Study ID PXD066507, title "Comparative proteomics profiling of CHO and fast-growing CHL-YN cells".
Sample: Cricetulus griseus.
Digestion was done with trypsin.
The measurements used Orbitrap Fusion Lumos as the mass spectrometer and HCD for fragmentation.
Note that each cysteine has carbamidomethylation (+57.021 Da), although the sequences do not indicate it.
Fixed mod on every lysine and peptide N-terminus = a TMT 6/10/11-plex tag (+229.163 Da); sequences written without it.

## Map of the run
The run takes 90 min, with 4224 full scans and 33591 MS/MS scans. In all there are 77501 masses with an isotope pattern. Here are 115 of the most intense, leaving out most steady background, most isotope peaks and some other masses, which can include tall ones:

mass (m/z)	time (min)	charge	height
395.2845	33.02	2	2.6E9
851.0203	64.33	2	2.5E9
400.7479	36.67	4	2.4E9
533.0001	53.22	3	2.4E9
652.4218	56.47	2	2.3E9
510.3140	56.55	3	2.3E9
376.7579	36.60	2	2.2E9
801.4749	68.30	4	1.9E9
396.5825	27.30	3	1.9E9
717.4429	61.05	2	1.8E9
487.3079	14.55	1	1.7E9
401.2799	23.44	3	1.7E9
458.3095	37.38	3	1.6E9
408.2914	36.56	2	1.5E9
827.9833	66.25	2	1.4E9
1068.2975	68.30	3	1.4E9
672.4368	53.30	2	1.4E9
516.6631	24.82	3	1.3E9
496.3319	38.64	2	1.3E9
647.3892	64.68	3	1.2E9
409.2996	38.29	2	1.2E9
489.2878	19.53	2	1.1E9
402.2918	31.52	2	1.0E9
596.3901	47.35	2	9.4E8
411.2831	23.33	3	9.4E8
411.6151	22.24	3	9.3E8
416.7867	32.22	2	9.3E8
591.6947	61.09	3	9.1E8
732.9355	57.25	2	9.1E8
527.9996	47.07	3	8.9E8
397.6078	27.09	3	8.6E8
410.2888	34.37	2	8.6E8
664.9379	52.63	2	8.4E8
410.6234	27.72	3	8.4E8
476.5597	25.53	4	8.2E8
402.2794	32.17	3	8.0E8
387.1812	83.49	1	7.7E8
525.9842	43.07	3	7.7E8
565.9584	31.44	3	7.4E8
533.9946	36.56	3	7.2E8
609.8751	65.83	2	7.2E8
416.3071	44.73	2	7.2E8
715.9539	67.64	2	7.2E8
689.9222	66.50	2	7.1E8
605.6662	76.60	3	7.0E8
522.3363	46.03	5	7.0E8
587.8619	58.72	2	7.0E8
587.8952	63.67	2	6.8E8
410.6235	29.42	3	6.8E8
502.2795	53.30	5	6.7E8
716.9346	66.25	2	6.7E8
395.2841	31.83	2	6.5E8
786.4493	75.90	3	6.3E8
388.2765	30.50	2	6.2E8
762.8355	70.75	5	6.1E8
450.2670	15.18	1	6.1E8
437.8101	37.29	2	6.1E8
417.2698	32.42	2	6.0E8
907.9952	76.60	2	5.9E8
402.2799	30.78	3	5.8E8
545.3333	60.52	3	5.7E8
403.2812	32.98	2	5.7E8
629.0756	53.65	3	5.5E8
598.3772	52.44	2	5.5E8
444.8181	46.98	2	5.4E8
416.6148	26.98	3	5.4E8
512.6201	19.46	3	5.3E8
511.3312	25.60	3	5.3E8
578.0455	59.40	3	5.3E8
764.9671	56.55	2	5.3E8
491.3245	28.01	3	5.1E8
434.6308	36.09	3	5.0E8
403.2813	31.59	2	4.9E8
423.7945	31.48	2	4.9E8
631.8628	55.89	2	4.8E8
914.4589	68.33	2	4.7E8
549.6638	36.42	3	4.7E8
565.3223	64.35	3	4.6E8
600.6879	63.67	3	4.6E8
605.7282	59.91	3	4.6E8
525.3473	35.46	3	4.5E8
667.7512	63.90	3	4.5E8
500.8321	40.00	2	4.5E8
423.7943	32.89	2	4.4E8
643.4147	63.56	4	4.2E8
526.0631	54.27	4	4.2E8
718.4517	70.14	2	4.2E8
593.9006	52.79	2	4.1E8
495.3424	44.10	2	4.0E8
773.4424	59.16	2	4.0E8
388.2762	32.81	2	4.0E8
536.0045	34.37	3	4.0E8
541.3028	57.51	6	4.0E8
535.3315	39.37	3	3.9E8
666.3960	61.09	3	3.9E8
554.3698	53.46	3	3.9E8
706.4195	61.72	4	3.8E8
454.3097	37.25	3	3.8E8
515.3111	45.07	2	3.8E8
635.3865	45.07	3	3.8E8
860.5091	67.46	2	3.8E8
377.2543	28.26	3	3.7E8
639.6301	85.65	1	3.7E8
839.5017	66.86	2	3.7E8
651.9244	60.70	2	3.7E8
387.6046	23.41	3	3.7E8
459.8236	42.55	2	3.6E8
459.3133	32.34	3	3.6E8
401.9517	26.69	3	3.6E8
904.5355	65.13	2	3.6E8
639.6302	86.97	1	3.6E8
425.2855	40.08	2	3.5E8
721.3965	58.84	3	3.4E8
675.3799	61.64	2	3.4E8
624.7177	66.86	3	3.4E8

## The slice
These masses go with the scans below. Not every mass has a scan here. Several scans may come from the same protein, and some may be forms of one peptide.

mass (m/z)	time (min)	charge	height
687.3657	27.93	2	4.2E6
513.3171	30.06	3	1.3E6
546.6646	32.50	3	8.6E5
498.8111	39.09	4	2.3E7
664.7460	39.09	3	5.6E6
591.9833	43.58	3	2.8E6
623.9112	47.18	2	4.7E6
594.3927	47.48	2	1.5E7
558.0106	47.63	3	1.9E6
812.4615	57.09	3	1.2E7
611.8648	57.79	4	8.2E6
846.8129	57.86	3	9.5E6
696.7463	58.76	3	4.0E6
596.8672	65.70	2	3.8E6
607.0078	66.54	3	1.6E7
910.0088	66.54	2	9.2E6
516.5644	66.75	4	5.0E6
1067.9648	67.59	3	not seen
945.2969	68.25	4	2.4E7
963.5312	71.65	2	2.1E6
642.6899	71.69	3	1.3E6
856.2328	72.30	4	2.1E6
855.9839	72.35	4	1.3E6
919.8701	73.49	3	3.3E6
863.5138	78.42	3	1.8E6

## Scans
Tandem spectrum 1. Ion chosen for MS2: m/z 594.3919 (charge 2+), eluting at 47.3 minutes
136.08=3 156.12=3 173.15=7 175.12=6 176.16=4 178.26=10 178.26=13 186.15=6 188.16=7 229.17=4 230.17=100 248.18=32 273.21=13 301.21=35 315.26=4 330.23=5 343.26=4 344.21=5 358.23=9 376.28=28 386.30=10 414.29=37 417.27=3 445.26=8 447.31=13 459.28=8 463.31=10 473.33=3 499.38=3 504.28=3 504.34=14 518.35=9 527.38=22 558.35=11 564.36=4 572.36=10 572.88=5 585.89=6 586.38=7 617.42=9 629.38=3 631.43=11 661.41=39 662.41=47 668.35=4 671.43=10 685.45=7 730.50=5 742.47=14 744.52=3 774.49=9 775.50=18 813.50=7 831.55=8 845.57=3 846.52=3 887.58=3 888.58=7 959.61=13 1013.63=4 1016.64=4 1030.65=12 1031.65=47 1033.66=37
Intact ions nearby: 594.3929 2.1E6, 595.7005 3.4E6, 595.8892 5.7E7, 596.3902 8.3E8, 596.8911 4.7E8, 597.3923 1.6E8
First choice: AILPTSK, 99%
From: Phosphoglucomutase-2 (Pgm2, G3IFE7)
Marked peaks: intact tag at 230.17, a1 at 273.21, b1 at 301.21, y1 at 376.28, a2 at 386.30, b2 at 414.29, y2 at 463.31, a3 at 499.38, b3 at 527.38, y3 at 564.36, y4 at 661.41, y5 at 774.49, y6 at 887.58

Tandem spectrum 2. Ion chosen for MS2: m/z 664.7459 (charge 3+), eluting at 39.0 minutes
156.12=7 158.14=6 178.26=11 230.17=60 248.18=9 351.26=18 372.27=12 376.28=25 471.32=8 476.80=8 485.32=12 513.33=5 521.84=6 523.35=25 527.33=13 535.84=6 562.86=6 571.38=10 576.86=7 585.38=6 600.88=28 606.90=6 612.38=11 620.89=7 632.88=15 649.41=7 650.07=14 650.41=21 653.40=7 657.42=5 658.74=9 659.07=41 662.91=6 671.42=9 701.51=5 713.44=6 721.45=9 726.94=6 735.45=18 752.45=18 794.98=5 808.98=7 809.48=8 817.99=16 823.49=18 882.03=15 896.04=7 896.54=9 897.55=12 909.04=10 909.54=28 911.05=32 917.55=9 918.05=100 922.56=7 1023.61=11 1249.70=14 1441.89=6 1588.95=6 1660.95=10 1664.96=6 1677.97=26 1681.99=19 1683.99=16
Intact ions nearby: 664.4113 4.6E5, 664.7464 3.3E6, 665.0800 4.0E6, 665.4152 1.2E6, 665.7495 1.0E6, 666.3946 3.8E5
First choice: KRPETVATQFK, 99%
From: Unconventional myosin-Ic (Myo1c, A0A8C2M4C8)
Marked peaks: intact tag at 230.17, b2^2 at 372.27, y1 at 376.28, b4-NH3^2 at 476.80, b4^2 at 485.32, y2 at 523.35, b5-NH3^2 at 527.33, b5^2 at 535.84, b6-NH3^2 at 576.86, b6^2 at 585.38, b7-NH3^2 at 612.38, b7^2 at 620.89, precursor-H2O^3 at 658.74, precursor-NH3^3 at 659.07, b8-NH3^2 at 662.91, b8^2 at 671.42, b9-NH3^2 at 726.94, b9^2 at 735.45, y4 at 752.45, b10^2 at 808.98, b10^2 13C at 809.48, y5 at 823.49, y6 at 922.56, y7 at 1023.61, y9 at 1249.70

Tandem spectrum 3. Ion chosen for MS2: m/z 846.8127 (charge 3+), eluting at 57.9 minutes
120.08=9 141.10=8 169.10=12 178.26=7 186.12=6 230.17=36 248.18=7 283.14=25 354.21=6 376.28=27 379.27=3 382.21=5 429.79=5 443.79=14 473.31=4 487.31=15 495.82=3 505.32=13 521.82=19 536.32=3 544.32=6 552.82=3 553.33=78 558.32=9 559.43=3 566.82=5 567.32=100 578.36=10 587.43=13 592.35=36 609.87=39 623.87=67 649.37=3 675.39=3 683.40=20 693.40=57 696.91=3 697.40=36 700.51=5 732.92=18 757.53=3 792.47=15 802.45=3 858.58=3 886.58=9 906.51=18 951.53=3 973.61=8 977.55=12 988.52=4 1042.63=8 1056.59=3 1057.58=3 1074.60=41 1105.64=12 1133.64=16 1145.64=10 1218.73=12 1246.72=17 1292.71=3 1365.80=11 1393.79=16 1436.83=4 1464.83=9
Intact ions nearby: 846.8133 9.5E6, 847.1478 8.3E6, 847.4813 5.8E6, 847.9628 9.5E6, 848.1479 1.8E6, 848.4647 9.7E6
First choice: KLGESCLFAPANVTSEK, 99%
From: 3-hydroxyacyl-CoA dehydrogenase type-2 (Hsd17b10, G3H7U0)
Marked peaks: immonium F at 120.08, int(AP-CO) at 141.10, int(AP) at 169.10, intact tag at 230.17, int(PAN) at 283.14, y1 at 376.28, b3^2 at 379.27, int(PANV) at 382.21, b4^2 at 443.79, b5^2 at 487.31, y2 at 505.32, b6-H2O^2 at 558.32, a1 at 559.43, b6^2 at 567.32, b1 at 587.43, y3 at 592.35, b7^2 at 623.87, y4-H2O at 675.39, y4 at 693.40, b8^2 at 697.40, b2 at 700.51, b9^2 at 732.92, b3 at 757.53, y5 at 792.47, a4 at 858.58, b4 at 886.58, y6 at 906.51, b5 at 973.61, y7 at 977.55, y8-H2O at 1056.59, y8-NH3 at 1057.58, y8 at 1074.60, a6 at 1105.64, b6 at 1133.64, y9 at 1145.64, a7 at 1218.73, b7 at 1246.72, y10 at 1292.71, a8 at 1365.80, b8 at 1393.79, a9 at 1436.83, b9 at 1464.83

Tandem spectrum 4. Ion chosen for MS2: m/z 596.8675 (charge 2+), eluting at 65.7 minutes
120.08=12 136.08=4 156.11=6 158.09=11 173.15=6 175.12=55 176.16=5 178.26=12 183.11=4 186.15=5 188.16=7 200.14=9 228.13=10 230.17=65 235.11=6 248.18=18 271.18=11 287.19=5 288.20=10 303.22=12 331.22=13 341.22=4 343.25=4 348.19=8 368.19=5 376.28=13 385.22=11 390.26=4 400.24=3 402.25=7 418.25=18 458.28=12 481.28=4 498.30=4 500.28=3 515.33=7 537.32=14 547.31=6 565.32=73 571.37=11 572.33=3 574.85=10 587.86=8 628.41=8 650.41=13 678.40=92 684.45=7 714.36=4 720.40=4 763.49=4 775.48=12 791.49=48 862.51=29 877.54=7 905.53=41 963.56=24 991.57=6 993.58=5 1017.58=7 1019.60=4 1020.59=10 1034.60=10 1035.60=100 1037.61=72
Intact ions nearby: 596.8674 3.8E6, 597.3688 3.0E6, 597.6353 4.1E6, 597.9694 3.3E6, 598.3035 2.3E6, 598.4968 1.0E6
First choice: TSFLLNLR, 99%
From: Unconventional myosin-Ic (Myo1c, A0A8C2M4C8)
Marked peaks: immonium F at 120.08, y1-NH3 at 158.09, y1 at 175.12, int(LN-CO) at 200.14, int(LN) at 228.13, intact tag at 230.17, int(SF) at 235.11, y2-NH3 at 271.18, y2 at 288.20, a1 at 303.22, b1 at 331.22, int(LLN) at 341.22, int(SFL) at 348.19, y3-NH3 at 385.22, a2 at 390.26, b2-H2O at 400.24, y3 at 402.25, b2 at 418.25, y4-NH3 at 498.30, y4 at 515.33, a3 at 537.32, b3-H2O at 547.31, b3 at 565.32, precursor-H2O^2 at 587.86, y5 at 628.41, a4 at 650.41, b4 at 678.40, a5 at 763.49, y6 at 775.48, b5 at 791.49, y7 at 862.51, a6 at 877.54, b6 at 905.53

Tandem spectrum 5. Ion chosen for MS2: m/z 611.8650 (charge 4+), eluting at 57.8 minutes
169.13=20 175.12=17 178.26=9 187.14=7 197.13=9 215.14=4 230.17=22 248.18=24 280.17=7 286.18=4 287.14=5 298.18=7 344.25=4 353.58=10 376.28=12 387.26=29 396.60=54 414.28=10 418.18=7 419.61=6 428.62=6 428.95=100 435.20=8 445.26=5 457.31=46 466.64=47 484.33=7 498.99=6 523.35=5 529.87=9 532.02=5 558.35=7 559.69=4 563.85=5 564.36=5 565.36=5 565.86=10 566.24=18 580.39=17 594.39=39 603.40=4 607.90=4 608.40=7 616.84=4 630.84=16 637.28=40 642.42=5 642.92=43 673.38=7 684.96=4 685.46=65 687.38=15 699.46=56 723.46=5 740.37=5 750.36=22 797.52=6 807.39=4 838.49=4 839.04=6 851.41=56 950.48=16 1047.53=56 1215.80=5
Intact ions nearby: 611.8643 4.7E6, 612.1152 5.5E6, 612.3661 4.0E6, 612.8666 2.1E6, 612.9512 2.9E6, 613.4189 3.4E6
First choice: KKNEPIPVTLAMMER, 99%
From: NOC2 like nucleolar associated transcriptional repressor (Noc2l, G3IJ36)
Marked peaks: int(PV-CO) at 169.13, y1 at 175.12, int(TL-CO) at 187.14, int(PV) at 197.13, int(TL) at 215.14, intact tag at 230.17, int(PVT-H2O) at 280.17, int(TLA) at 286.18, y2-NH3 at 287.14, int(PVT) at 298.18, b3^3 at 353.58, b4^3 at 396.60, y3-NH3 at 418.18, b5^3 at 428.95, y3 at 435.20, b6^3 at 466.64, b7^3 at 498.99, b3^2 at 529.87, b8^3 at 532.02, y4 at 566.24, b4^2 at 594.39, y5 at 637.28, b5^2 at 642.92, b6^2 at 699.46, y6 at 750.36, b8^2 at 797.52, b9-H2O^2 at 839.04, y7 at 851.41, y8 at 950.48, y9 at 1047.53

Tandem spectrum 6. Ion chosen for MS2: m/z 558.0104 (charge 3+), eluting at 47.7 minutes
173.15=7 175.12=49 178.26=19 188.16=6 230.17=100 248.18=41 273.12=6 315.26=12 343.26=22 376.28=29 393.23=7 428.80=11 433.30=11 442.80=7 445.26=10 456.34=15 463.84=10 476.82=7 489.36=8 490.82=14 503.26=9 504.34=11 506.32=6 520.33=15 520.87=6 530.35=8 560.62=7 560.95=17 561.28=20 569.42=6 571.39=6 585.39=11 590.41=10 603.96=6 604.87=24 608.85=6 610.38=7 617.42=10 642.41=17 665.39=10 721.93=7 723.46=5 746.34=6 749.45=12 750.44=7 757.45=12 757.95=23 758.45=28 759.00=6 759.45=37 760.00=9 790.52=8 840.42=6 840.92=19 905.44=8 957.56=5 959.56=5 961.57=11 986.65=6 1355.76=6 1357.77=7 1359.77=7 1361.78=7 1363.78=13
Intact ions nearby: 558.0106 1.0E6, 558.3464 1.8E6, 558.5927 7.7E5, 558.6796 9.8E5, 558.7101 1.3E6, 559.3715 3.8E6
First choice: LILKNENVDR, 99%
From: Outer mitochondrial transmembrane helix translocase (Atad1, A0A8C2LQ05)
Marked peaks: y1 at 175.12, intact tag at 230.17, y2-NH3 at 273.12, a1 at 315.26, b1 at 343.26, b2 at 456.34, b4^2 at 463.84, y4 at 503.26, b5^2 at 520.87, b3 at 569.42, b6^2 at 585.39, y8^2 at 608.85, b7^2 at 642.41, y9^2 at 665.39, y6 at 746.34, b9^2 at 749.45

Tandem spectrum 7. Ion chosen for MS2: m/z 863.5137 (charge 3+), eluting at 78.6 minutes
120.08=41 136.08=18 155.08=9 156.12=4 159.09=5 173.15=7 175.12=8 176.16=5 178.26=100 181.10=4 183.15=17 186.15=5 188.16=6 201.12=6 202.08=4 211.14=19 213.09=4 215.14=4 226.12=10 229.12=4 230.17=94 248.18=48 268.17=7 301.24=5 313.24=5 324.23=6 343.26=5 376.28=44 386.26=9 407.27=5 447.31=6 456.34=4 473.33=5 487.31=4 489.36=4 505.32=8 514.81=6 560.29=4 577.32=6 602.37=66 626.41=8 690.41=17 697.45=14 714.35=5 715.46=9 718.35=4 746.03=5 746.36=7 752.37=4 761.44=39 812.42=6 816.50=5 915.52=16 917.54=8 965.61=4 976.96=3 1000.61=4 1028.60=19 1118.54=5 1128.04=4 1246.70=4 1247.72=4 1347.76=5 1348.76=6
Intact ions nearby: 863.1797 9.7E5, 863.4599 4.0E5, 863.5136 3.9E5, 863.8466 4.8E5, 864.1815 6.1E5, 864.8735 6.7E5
First choice: VM(ox)TIAPGLFATPLLTTLPEK via the M+1 peak, 99%
From: 3-hydroxyacyl-CoA dehydrogenase type-2 (Hsd17b10, G3H7U0)
Marked peaks: immonium F at 120.08, int(APG) at 226.12, intact tag at 230.17, int(PGL) at 268.17, a1 at 301.24, int(PLL) at 324.23, y1 at 376.28, y2-H2O at 487.31, y2 at 505.32, b3 at 577.32, y3 at 602.37, b4-CH4SO at 626.41, b4 at 690.41, y4-H2O at 697.45, y4 at 715.46, b5 at 761.44, y5 at 816.50, b7 at 915.52, y6 at 917.54, a8 at 1000.61, b8 at 1028.60, b10 at 1246.70, b10 13C at 1247.72, b11 at 1347.76, b11 13C at 1348.76

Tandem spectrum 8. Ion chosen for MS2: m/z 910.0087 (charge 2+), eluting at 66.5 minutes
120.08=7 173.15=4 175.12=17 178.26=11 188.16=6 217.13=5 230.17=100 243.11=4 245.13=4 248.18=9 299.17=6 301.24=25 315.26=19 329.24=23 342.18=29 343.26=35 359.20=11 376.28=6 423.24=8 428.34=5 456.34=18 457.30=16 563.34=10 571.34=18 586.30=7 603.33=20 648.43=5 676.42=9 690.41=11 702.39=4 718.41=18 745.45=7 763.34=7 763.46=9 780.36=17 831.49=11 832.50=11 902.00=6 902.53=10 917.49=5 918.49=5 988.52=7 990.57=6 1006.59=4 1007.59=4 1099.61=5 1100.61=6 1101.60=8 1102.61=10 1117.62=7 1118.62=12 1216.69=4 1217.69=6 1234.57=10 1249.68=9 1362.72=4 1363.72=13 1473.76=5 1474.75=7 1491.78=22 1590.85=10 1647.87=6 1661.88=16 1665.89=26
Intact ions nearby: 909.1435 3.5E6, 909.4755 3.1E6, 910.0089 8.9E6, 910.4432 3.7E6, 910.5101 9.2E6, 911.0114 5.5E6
First choice: VQNFLASQVPFPSR, 99%
From: 3-hydroxyacyl-CoA dehydrogenase type-2 (Hsd17b10, G3H7U0)
Marked peaks: immonium F at 120.08, y1 at 175.12, intact tag at 230.17, y2-NH3 at 245.13, a1 at 301.24, b1 at 329.24, y3-NH3 at 342.18, y3 at 359.20, b2 at 457.30, b3 at 571.34, y5-NH3 at 586.30, y5 at 603.33, a4 at 690.41, y6 at 702.39, b4 at 718.41, b5 at 831.49, b6 at 902.53, y8 at 917.49, y8 13C at 918.49, y9 at 988.52, b8-H2O at 1099.61, b8-H2O 13C at 1100.61, y10 at 1101.60, y10 13C at 1102.61, b8 at 1117.62, b9 at 1216.69, b9 13C at 1217.69, y12 at 1362.72, y13-NH3 at 1473.76

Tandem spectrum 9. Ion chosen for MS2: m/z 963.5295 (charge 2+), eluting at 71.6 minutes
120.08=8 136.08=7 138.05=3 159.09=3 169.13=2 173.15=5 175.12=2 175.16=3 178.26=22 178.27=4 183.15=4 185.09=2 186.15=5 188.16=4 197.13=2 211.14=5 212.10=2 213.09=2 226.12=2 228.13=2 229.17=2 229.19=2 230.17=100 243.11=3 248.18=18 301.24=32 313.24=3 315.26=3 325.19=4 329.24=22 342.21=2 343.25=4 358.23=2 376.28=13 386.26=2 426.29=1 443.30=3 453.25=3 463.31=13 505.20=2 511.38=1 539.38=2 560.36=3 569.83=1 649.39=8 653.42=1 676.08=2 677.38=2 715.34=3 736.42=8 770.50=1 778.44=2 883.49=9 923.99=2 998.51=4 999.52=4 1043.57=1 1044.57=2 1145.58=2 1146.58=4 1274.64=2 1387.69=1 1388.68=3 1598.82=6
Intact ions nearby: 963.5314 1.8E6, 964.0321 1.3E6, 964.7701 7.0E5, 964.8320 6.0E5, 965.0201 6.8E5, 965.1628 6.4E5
First choice: VPLNQFDFSWSK, 99%
From: ATP-dependent RNA helicase (Ddx18, A0A9J7JSD0)
Marked peaks: immonium F at 120.08, immonium W at 159.09, intact tag at 230.17, a1 at 301.24, int(PLN) at 325.19, b1 at 329.24, y1 at 376.28, b2 at 426.29, int(PLNQ) at 453.25, y2 at 463.31, int(NQFD) at 505.20, a3 at 511.38, b3 at 539.38, y3 at 649.39, b4 at 653.42, int(PLNQFD) at 715.34, y4 at 736.42, y5 at 883.49, y6 at 998.51, y6 13C at 999.52, b7 at 1043.57, y7 at 1145.58, y9 at 1387.69

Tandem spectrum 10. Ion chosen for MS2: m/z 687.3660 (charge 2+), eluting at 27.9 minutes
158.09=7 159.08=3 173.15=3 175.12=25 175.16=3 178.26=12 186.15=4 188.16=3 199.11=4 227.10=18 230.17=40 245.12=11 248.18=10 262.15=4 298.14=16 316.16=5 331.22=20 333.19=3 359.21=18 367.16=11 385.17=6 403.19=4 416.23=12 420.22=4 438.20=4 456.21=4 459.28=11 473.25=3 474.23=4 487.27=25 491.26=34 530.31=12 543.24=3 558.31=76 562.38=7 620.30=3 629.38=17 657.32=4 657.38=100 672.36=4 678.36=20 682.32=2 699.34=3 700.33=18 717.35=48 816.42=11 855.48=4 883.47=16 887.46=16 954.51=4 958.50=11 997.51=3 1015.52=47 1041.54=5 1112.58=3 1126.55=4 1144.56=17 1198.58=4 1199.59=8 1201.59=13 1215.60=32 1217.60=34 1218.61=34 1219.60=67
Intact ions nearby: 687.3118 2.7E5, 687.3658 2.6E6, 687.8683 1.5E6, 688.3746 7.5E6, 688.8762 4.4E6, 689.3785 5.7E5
First choice: EGAAVPEASASR, 99%
From: DNA mismatch repair protein (Msh6, A0A9J7JJD7)
Marked peaks: y1-NH3 at 158.09, int(AS) at 159.08, y1 at 175.12, int(PE-CO) at 199.11, int(PE) at 227.10, intact tag at 230.17, y2-NH3 at 245.12, y2 at 262.15, int(PEA) at 298.14, y3-NH3 at 316.16, a1 at 331.22, y3 at 333.19, b1 at 359.21, int(PEAS) at 385.17, y4-NH3 at 403.19, b2 at 416.23, y4 at 420.22, int(PEASA) at 456.21, a3 at 459.28, y5-H2O at 473.25, y5-NH3 at 474.23, b3 at 487.27, y5 at 491.26, a4 at 530.31, int(PEASAS) at 543.24, b4 at 558.31, y6 at 620.30, a5 at 629.38, b5 at 657.38, precursor-H2O^2 at 678.36, y7-H2O at 699.34, y7-NH3 at 700.33, y7 at 717.35, y8 at 816.42, a7 at 855.48, b7 at 883.47, y9 at 887.46, b8 at 954.51, y10 at 958.50, y11-H2O at 997.51, y11 at 1015.52, b9 at 1041.54, b10 at 1112.58

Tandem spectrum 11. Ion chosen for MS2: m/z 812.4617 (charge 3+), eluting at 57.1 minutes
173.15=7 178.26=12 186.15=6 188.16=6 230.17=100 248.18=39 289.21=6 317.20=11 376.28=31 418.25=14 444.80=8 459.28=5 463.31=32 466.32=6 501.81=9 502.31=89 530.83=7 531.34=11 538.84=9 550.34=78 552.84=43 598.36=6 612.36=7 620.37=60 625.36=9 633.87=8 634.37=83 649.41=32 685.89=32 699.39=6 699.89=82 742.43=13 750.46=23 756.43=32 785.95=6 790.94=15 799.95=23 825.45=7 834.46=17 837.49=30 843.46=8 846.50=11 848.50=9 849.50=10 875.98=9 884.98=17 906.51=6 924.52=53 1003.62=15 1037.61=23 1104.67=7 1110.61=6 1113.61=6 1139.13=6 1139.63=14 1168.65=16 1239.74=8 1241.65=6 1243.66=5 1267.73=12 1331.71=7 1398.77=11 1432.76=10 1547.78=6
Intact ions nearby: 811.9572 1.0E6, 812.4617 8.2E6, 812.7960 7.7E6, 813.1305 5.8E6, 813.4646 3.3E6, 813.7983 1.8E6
First choice: STLKDTYMLSSTVSSK, 99%
From: Phosphoglucomutase-2 (Pgm2, G3IFE7)
Marked peaks: intact tag at 230.17, a1 at 289.21, b1 at 317.20, y1 at 376.28, b2 at 418.25, b4^2 at 444.80, y2 at 463.31, b5^2 at 502.31, b3 at 531.34, y3 at 550.34, b6^2 at 552.84, b7-H2O^2 at 625.36, b7^2 at 634.37, y4 at 649.41, b8^2 at 699.89, y5 at 750.46, b9^2 at 756.43, b10-H2O^2 at 790.94, b10^2 at 799.95, b11-H2O^2 at 834.46, y6 at 837.49, b11^2 at 843.46, b12-H2O^2 at 884.98, y7-H2O at 906.51, y7 at 924.52, b5 at 1003.62, y8 at 1037.61, b6 at 1104.67, y9 at 1168.65, a7 at 1239.74, b7 at 1267.73, y10 at 1331.71, b8 at 1398.77, y11 at 1432.76, y12 at 1547.78

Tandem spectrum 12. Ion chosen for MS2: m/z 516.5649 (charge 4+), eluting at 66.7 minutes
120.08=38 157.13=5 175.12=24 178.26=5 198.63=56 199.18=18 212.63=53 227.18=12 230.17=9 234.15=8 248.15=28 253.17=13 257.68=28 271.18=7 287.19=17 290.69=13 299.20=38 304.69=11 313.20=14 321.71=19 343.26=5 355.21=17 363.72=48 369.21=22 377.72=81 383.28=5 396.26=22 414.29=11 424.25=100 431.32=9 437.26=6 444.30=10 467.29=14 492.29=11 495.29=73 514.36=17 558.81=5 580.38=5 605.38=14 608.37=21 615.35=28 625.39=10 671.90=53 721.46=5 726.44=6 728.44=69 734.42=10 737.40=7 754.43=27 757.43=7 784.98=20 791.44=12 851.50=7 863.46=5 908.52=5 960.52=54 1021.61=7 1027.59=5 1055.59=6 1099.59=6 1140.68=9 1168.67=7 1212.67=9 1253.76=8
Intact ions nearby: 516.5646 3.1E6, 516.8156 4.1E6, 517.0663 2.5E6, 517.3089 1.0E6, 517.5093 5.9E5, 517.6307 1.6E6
First choice: GHALLILRPEELGFLR, 99%
From: ATP-dependent RNA helicase (Ddx18, A0A9J7JSD0)
Marked peaks: immonium F at 120.08, y1 at 175.12, int(LL-CO) at 199.18, b2^2 at 212.63, int(LL) at 227.18, intact tag at 230.17, b3^2 at 248.15, y2-NH3 at 271.18, b1 at 287.19, b4^2 at 304.69, int(ILR) at 383.28, a2 at 396.26, b2 at 424.25, a3 at 467.29, y4 at 492.29, b3 at 495.29, y9^2 at 558.81, a4 at 580.38, y5 at 605.38, b4 at 608.37, y10^2 at 615.35, y11^2 at 671.90, b5 at 721.46, y12^2 at 728.44, y6 at 734.42, y13^2 at 784.98, y7 at 863.46, y8 at 960.52, y9-NH3 at 1099.59, y10-NH3 at 1212.67

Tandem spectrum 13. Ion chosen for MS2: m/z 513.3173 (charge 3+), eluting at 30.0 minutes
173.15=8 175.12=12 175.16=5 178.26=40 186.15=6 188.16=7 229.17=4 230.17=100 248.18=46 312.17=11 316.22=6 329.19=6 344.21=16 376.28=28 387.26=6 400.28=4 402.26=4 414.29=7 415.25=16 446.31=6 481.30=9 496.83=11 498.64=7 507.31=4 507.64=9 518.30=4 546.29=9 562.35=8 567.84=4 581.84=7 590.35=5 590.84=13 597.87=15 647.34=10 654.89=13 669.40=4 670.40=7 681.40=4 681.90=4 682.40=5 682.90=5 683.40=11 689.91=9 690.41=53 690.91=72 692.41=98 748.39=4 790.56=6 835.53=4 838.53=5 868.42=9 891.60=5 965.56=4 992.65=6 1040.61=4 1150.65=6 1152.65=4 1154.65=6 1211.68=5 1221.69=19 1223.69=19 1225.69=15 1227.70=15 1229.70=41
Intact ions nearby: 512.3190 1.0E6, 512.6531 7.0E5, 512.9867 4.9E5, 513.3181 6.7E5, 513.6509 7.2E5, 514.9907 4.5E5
First choice: NAMTTGKK, 99%
From: NOC2 like nucleolar associated transcriptional repressor (Noc2l, G3IJ36)
Marked peaks: intact tag at 230.17, a1 at 316.22, b1 at 344.21, y1 at 376.28, a2 at 387.26, b2 at 415.25, y4^2 at 446.31, y5^2 at 496.83, precursor-H2O^3 at 507.31, precursor-NH3^3 at 507.64, a3 at 518.30, b3 at 546.29, y6^2 at 562.35, b7^2 at 581.84, y7^2 at 597.87, b4 at 647.34, b5 at 748.39, y3 at 790.56, y4 at 891.60, y5 at 992.65

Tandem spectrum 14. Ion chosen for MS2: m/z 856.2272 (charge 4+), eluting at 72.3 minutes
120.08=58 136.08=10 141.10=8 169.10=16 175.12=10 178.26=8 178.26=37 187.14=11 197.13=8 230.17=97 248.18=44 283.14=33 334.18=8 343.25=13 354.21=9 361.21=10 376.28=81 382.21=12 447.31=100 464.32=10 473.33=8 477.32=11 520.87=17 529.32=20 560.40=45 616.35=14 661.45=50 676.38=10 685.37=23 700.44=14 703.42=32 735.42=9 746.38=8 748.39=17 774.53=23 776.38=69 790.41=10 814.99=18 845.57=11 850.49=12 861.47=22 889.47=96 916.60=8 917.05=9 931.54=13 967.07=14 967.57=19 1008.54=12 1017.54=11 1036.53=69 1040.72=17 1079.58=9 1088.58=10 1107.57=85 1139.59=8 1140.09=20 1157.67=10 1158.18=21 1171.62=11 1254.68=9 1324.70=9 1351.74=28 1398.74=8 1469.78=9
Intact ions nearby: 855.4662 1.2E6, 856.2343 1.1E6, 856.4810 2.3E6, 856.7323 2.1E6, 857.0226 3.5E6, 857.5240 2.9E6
First choice: LGESCLFAPAN(deam)VTSEKDVQAALTLAK, 80%
From: 3-hydroxyacyl-CoA dehydrogenase type-2 (Hsd17b10, G3H7U0), if the peptide is right
Marked peaks: immonium F at 120.08, int(AP-CO) at 141.10, int(AP) at 169.10, intact tag at 230.17, b1 at 343.25, y1 at 376.28, y2 at 447.31, b3 at 529.32, y3 at 560.40, b4 at 616.35, y4 at 661.45, a5 at 748.39, y5 at 774.53, b5 at 776.38, y6 at 845.57, a6 at 861.47, b6 at 889.47, y7 at 916.60, y14^2 at 967.07, y14^2 13C at 967.57, a7 at 1008.54, b7 at 1036.53, a8 at 1079.58, b8 at 1107.57, b17^2 at 1140.09, y18^2 at 1158.18, b21^2 at 1324.70

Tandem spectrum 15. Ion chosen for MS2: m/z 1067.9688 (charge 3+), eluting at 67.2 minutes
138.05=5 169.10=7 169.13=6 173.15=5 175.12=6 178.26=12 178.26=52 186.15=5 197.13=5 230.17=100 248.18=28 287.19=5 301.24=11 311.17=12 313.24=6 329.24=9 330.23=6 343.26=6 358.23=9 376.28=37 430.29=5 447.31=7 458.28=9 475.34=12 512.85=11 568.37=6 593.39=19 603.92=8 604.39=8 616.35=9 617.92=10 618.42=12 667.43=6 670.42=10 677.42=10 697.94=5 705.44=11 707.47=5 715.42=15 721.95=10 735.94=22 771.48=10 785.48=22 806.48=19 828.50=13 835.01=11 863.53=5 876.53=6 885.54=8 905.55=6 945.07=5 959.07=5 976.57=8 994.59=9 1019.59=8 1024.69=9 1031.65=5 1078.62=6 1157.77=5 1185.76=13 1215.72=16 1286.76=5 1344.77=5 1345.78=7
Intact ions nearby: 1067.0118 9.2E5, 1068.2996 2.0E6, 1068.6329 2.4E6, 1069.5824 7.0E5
First choice: GAPLVKPLPVNPTDPAVTGPDIFAK, 90%
From: Tyrosine-protein phosphatase non-receptor type 23 (Ptpn23, A0A8C2MAH0)
Marked peaks: intact tag at 230.17, b1 at 287.19, a2 at 330.23, b2 at 358.23, y1 at 376.28, y2-NH3 at 430.29, y2 at 447.31, b6^2 at 512.85, b4 at 568.37, b8^2 at 617.92, b8^2 13C at 618.42, b5 at 667.43, y4 at 707.47, y7 at 976.57, b6 at 1024.69, y11 at 1344.77, y11 13C at 1345.78
Likely interfering peptide: VETGVLKPGMVVTFAPVNVTTEVK/3 at m/z 1068.30, with b2 at 458.28, y2 at 475.34, y3 at 604.39, b4 at 616.35, y4 at 705.44, b5 at 715.42, y5 at 806.48, b6 at 828.50, y6 at 905.55, y7 at 1019.59, b7 at 1185.76, y9 at 1215.72, y10 at 1286.76

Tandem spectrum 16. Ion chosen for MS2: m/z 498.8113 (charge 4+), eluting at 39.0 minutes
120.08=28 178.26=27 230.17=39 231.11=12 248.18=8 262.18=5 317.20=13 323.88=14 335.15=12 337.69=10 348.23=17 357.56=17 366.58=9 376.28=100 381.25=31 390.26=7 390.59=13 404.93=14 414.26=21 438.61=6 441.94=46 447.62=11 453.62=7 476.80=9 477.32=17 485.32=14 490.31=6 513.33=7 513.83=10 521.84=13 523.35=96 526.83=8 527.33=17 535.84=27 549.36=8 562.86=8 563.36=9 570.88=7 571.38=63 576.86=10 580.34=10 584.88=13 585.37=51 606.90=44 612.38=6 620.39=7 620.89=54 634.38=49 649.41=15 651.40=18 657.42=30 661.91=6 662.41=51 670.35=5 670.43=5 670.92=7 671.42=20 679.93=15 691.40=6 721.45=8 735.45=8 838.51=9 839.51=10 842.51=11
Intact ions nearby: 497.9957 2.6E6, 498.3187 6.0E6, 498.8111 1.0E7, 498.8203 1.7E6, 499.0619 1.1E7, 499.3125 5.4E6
The same neutral mass as scan 2, at another charge and at about the same time. Recurring here: scan 2's b4^2, b5^2, b6^2, b7^2, b8^2, b9^2, y1 and y2.
First choice: KRPETVATQFK, 99%
From: Unconventional myosin-Ic (Myo1c, A0A8C2M4C8)
Marked peaks: immonium F at 120.08, intact tag at 230.17, y2^2 at 262.18, b4^3 at 323.88, b5^3 at 357.56, y1 at 376.28, b6^3 at 390.59, b7^3 at 414.26, b4-NH3^2 at 476.80, b4^2 at 485.32, y2 at 523.35, b5-H2O^2 at 526.83, b5-NH3^2 at 527.33, b5^2 at 535.84, b6-NH3^2 at 576.86, b6^2 at 585.37, b7-NH3^2 at 612.38, b7^2 at 620.89, y3-NH3 at 634.38, y3 at 651.40, b8-H2O^2 at 662.41, b8^2 at 671.42, b9^2 at 735.45

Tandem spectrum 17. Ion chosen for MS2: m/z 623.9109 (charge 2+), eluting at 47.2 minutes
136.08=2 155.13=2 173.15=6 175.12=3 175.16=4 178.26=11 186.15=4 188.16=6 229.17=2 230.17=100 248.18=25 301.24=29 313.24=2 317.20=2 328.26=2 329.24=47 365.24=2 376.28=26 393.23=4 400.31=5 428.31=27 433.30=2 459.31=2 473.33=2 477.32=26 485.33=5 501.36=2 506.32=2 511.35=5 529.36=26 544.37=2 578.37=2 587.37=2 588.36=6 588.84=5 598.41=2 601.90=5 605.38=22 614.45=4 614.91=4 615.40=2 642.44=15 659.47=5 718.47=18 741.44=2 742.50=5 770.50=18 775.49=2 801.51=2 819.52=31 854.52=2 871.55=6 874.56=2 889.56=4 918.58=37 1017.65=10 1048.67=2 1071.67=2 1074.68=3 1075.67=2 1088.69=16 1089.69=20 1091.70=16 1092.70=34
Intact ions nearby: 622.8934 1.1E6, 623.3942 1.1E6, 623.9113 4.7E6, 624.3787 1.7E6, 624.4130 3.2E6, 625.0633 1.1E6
First choice: VVTLQTK, 99%
From: DNA mismatch repair protein (Msh6, A0A9J7JJD7)
Marked peaks: intact tag at 230.17, a1 at 301.24, b1 at 329.24, y1 at 376.28, a2 at 400.31, b2 at 428.31, y2-H2O at 459.31, y2 at 477.32, a3 at 501.36, b3-H2O at 511.35, b3 at 529.36, y3-H2O at 587.37, y3-NH3 at 588.36, y3 at 605.38, a4 at 614.45, precursor-H2O^2 at 614.91, precursor-NH3^2 at 615.40, b4 at 642.44, y4 at 718.47, a5 at 742.50, b5 at 770.50, y5-H2O at 801.51, y5 at 819.52, b6-NH3 at 854.52, b6 at 871.55, y6 at 918.58

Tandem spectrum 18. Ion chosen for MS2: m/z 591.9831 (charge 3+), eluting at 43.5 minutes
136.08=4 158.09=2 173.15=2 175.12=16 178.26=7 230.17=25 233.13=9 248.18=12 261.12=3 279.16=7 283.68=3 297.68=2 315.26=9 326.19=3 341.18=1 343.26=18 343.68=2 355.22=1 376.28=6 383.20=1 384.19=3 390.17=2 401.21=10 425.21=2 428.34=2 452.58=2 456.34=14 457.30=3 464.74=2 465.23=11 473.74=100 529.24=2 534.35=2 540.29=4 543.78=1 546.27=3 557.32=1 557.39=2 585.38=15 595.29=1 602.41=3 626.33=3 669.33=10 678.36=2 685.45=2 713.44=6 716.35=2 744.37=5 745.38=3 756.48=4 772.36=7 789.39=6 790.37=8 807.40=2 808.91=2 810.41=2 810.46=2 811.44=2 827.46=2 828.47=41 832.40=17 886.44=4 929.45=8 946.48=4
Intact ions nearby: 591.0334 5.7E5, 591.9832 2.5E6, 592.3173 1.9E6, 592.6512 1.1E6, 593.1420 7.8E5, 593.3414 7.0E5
First choice: LIEQDPYERPER, 99%
From: Tyrosine-protein phosphatase non-receptor type 23 (Ptpn23, A0A8C2MAH0)
Marked peaks: immonium Y at 136.08, y1-NH3 at 158.09, y1 at 175.12, intact tag at 230.17, int(PY-CO) at 233.13, int(PY) at 261.12, y4^2 at 279.16, a1 at 315.26, b1 at 343.26, y5^2 at 343.68, y3-H2O at 383.20, y3-NH3 at 384.19, int(PYE) at 390.17, y3 at 401.21, y6^2 at 425.21, a2 at 428.34, b2 at 456.34, y7-H2O^2 at 464.74, y7-NH3^2 at 465.23, y7^2 at 473.74, y4-NH3 at 540.29, int(PYER) at 546.27, y4 at 557.32, a3 at 557.39, b3 at 585.38, y9^2 at 595.29, y5-NH3 at 669.33, b9-H2O^2 at 678.36, a4 at 685.45, b4 at 713.44, y11^2 at 716.35, int(PYERPE) at 772.36, b5-NH3 at 811.44, b5 at 828.47, y6-NH3 at 832.40, y7-NH3 at 929.45, y7 at 946.48

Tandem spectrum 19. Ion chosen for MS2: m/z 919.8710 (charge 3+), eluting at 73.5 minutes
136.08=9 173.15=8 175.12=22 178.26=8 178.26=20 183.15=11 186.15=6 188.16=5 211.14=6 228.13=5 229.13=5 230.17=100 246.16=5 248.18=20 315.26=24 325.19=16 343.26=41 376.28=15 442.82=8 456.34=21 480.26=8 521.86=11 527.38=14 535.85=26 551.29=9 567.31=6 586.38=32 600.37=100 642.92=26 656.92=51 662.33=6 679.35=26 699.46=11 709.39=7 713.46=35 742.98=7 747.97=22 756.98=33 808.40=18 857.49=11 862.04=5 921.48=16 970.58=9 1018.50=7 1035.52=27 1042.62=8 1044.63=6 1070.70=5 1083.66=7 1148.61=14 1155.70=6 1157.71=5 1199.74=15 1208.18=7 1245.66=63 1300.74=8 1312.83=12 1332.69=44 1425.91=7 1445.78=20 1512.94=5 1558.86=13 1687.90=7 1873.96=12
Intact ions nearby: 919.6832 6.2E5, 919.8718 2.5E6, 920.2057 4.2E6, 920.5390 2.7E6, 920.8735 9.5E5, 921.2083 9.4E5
First choice: IIAKGEELLSPLNLEQAAYAR, 99%
From: Unconventional myosin-Ic (Myo1c, A0A8C2M4C8)
Marked peaks: immonium Y at 136.08, y1 at 175.12, int(PL-CO) at 183.15, int(PL) at 211.14, int(LN) at 228.13, y2-NH3 at 229.13, intact tag at 230.17, y2 at 246.16, a1 at 315.26, int(PLN) at 325.19, b1 at 343.26, b4^2 at 442.82, b2 at 456.34, y4 at 480.26, b3 at 527.38, b6^2 at 535.85, y5 at 551.29, int(PLNLE) at 567.31, b7^2 at 600.37, b8^2 at 656.92, y6-NH3 at 662.33, y6 at 679.35, b9^2 at 713.46, b10-H2O^2 at 747.97, b10^2 at 756.98, y7 at 808.40, b12^2 at 862.04, y8 at 921.48, y9-NH3 at 1018.50, y9 at 1035.52, b6 at 1070.70, y10 at 1148.61, b7 at 1199.74, y20^2 at 1208.18, y11 at 1245.66, b8 at 1312.83, y12 at 1332.69, b9 at 1425.91, y13 at 1445.78, b10 at 1512.94, y14 at 1558.86, y15 at 1687.90, y17 at 1873.96

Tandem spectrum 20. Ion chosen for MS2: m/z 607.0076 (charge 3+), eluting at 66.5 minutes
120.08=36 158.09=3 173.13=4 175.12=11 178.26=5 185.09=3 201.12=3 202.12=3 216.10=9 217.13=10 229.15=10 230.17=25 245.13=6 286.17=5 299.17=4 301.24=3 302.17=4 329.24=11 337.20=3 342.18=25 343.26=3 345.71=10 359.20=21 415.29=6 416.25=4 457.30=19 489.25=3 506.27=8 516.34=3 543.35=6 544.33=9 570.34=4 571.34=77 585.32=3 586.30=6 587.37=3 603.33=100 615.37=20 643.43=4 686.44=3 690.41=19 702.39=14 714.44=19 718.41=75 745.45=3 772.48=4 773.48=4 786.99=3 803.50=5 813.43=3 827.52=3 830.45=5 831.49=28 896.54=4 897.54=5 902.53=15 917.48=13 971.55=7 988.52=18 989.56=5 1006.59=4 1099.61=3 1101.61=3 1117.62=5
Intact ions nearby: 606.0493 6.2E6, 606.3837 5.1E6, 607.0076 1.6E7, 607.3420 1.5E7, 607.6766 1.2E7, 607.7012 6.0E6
Same neutral mass as scan 8, at another charge and at about the same time. The peaks in common include scan 8's b8, y1, y3, y5, y6, y8, y9 and y10.
First choice: VQNFLASQVPFPSR, 99%
From: 3-hydroxyacyl-CoA dehydrogenase type-2 (Hsd17b10, G3H7U0)
Marked peaks: immonium F at 120.08, y1-NH3 at 158.09, y1 at 175.12, int(PS) at 185.09, int(SQ) at 216.10, int(PF-CO) at 217.13, intact tag at 230.17, int(PF) at 245.13, a1 at 301.24, y5^2 at 302.17, b1 at 329.24, y3-NH3 at 342.18, y3 at 359.20, b2 at 457.30, y4-NH3 at 489.25, y4 at 506.27, a3 at 543.35, b3 at 571.34, y5-H2O at 585.32, y5-NH3 at 586.30, y5 at 603.33, a4 at 690.41, y6 at 702.39, b4 at 718.41, a5 at 803.50, y7-NH3 at 813.43, y7 at 830.45, b5 at 831.49, b6 at 902.53, y8 at 917.48, b7-H2O at 971.55, y9 at 988.52, b7 at 989.56, b8-H2O at 1099.61, y10 at 1101.61, b8 at 1117.62

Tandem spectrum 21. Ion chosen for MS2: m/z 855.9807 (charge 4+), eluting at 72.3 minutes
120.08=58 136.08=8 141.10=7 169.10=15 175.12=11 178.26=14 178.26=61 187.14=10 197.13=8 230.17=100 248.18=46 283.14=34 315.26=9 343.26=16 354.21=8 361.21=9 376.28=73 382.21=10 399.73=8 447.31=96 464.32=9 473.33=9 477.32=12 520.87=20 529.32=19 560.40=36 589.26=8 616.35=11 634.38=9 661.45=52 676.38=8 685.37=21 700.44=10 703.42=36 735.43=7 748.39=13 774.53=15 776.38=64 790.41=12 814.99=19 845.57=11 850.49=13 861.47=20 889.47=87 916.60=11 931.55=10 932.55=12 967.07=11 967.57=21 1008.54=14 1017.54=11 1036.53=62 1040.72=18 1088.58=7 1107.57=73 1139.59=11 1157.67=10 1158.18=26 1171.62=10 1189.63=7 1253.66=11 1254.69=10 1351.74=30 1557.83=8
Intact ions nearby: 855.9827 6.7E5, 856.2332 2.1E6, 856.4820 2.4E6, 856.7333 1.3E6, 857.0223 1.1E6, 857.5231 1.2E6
First choice: LGESCLFAPANVTSEKDVQAALTLAK, 99%
From: 3-hydroxyacyl-CoA dehydrogenase type-2 (Hsd17b10, G3H7U0)
Marked peaks: immonium F at 120.08, int(AP-CO) at 141.10, int(AP) at 169.10, intact tag at 230.17, int(PAN) at 283.14, a1 at 315.26, b1 at 343.26, y1 at 376.28, int(PANV) at 382.21, y2 at 447.31, b3 at 529.32, y3 at 560.40, b4 at 616.35, y4 at 661.45, a5 at 748.39, y5 at 774.53, b5 at 776.38, y6 at 845.57, a6 at 861.47, b6 at 889.47, y7 at 916.60, y14^2 at 967.07, y14^2 13C at 967.57, a7 at 1008.54, b7 at 1036.53, b8 at 1107.57, b17^2 at 1139.59, y18^2 at 1157.67, y18^2 13C at 1158.18

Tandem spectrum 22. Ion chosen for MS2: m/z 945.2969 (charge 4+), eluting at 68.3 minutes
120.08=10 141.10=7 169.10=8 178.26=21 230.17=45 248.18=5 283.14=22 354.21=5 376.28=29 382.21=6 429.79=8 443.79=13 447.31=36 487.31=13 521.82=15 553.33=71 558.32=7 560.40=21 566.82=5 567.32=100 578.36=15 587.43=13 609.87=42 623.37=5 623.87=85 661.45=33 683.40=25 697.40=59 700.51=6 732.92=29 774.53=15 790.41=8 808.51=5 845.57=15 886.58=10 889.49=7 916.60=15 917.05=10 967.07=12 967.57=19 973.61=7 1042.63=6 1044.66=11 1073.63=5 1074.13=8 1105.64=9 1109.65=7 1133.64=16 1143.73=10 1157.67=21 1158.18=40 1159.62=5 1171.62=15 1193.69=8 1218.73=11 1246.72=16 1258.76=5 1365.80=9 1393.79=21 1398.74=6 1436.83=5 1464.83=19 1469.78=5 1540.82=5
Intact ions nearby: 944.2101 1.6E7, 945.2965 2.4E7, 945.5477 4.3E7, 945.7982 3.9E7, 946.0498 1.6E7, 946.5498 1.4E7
Compared with scan 21, this peptide measures about 357.26 Da heavier. The peaks in common include scan 21's y2, y3, y4, y5, y6, y7, y14^2 and y18^2. Moved by the same mass: that scan's b1 to 700.51 (b2 here), b3 to 886.58 (b4 here), b4 to 973.61 (b5 here), b5 to 1133.64 (b6 here), b6 to 1246.72 (b7 here).
First choice: KLGESCLFAPANVTSEKDVQAALTLAK, 99%
From: 3-hydroxyacyl-CoA dehydrogenase type-2 (Hsd17b10, G3H7U0)
Marked peaks: immonium F at 120.08, int(AP-CO) at 141.10, int(AP) at 169.10, intact tag at 230.17, int(PAN) at 283.14, y1 at 376.28, int(PANV) at 382.21, b4^2 at 443.79, y2 at 447.31, b5^2 at 487.31, b6-H2O^2 at 558.32, y3 at 560.40, b6^2 at 567.32, b1 at 587.43, b7^2 at 623.87, y4 at 661.45, b8^2 at 697.40, b2 at 700.51, b9^2 at 732.92, y5 at 774.53, y11^2 at 808.51, y6 at 845.57, b4 at 886.58, y7 at 916.60, y14^2 at 967.07, y14^2 13C at 967.57, b5 at 973.61, y8 at 1044.66, y16^2 at 1073.63, y16^2 13C at 1074.13, a6 at 1105.64, b6 at 1133.64, y9 at 1143.73, y18^2 at 1157.67, y18^2 13C at 1158.18, a7 at 1218.73, b7 at 1246.72, y10 at 1258.76, a8 at 1365.80, b8 at 1393.79, a9 at 1436.83, b9 at 1464.83

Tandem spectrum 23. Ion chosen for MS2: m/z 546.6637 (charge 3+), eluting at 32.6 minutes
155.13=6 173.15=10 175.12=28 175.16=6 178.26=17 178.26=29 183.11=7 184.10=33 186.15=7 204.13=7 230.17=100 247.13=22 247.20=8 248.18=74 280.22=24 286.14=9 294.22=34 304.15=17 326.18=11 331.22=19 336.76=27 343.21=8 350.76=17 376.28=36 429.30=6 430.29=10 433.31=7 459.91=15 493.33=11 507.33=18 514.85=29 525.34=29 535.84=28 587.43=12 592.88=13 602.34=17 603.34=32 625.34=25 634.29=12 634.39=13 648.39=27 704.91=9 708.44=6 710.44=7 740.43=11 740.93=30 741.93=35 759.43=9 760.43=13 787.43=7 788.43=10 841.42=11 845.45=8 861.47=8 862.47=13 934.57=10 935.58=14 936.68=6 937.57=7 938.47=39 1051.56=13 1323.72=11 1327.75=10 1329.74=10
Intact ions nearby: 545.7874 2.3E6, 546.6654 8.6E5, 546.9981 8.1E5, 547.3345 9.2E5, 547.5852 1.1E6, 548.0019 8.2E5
First choice: KLPSEGPQPAR, 99%
From: Flavin reductase (NADPH) (Blvrb, A0A9J7JXS9)
Marked peaks: y1 at 175.12, intact tag at 230.17, b1^2 at 294.22, y3-NH3 at 326.18, y3 at 343.21, b2^2 at 350.76, b5^2 at 507.33, b6^2 at 535.84, b1 at 587.43, y6 at 625.34, b8^2 at 648.39, y8 at 841.42, y9 at 938.47, y10 at 1051.56

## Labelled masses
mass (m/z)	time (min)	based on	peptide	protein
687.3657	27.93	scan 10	EGAAVPEASASR	Msh6
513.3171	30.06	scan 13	NAMTTGKK	Noc2l
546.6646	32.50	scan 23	KLPSEGPQPAR	Blvrb
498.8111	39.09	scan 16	KRPETVATQFK	Myo1c
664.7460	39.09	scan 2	KRPETVATQFK	Myo1c
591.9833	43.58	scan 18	LIEQDPYERPER	Ptpn23
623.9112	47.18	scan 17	VVTLQTK	Msh6
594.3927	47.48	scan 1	AILPTSK	Pgm2
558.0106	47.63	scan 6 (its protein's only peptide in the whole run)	LILKNENVDR	Atad1 (rests on one peptide)
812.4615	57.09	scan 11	STLKDTYMLSSTVSSK	Pgm2
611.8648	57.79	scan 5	KKNEPIPVTLAMMER	Noc2l
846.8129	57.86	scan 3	KLGESCLFAPANVTSEK	Hsd17b10
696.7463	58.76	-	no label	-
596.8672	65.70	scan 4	TSFLLNLR	Myo1c
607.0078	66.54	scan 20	VQNFLASQVPFPSR	Hsd17b10
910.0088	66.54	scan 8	VQNFLASQVPFPSR	Hsd17b10
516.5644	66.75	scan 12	GHALLILRPEELGFLR	Ddx18
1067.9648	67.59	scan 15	GAPLVKPLPVNPTDPAVTGPDIFAK	Ptpn23
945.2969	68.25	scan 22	KLGESCLFAPANVTSEKDVQAALTLAK	Hsd17b10
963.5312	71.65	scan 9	VPLNQFDFSWSK	Ddx18
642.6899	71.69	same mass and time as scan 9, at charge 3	VPLNQFDFSWSK	Ddx18
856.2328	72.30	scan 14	LGESCLFAPAN(deam)VTSEKDVQAALTLAK (uncertain)	Hsd17b10, if the peptide is right
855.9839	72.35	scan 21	LGESCLFAPANVTSEKDVQAALTLAK	Hsd17b10
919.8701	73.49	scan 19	IIAKGEELLSPLNLEQAAYAR	Myo1c
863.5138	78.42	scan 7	VM(ox)TIAPGLFATPLLTTLPEK via the M+1 peak	Hsd17b10

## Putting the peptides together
- Scans 1 and 11: 2 peptides of Phosphoglucomutase-2 (Pgm2, G3IFE7). These scans cover residues 375-390 and 542-548 of its 620 residues.
- Scans 2, 4, 16 and 19: 3 peptides of Unconventional myosin-Ic (Myo1c, A0A8C2M4C8). These scans cover residues 358-378, 595-605 and 814-821 of its 1063 residues.
- Scans 3, 7, 8, 20, 21 and 22: 5 peptides of 3-hydroxyacyl-CoA dehydrogenase type-2 (Hsd17b10, G3H7U0). These scans cover residues 53-79 and 193-226 of its 261 residues. Scan 14 may belong here too.
- Scans 5 and 13: 2 peptides of NOC2 like nucleolar associated transcriptional repressor (Noc2l, G3IJ36). These scans cover residues 143-157 and 391-398 of its 748 residues.
- Scans 9 and 12: 2 peptides of ATP-dependent RNA helicase (Ddx18, A0A9J7JSD0). These scans cover residues 511-526 and 533-544 of its 657 residues.
- Scans 10 and 17: 2 peptides of DNA mismatch repair protein (Msh6, A0A9J7JJD7). These scans cover residues 30-41 and 887-893 of its 1358 residues.
- Scans 15 and 18: 2 peptides of Tyrosine-protein phosphatase non-receptor type 23 (Ptpn23, A0A8C2MAH0). These scans cover residues 405-429 and 1231-1242 of its 1709 residues.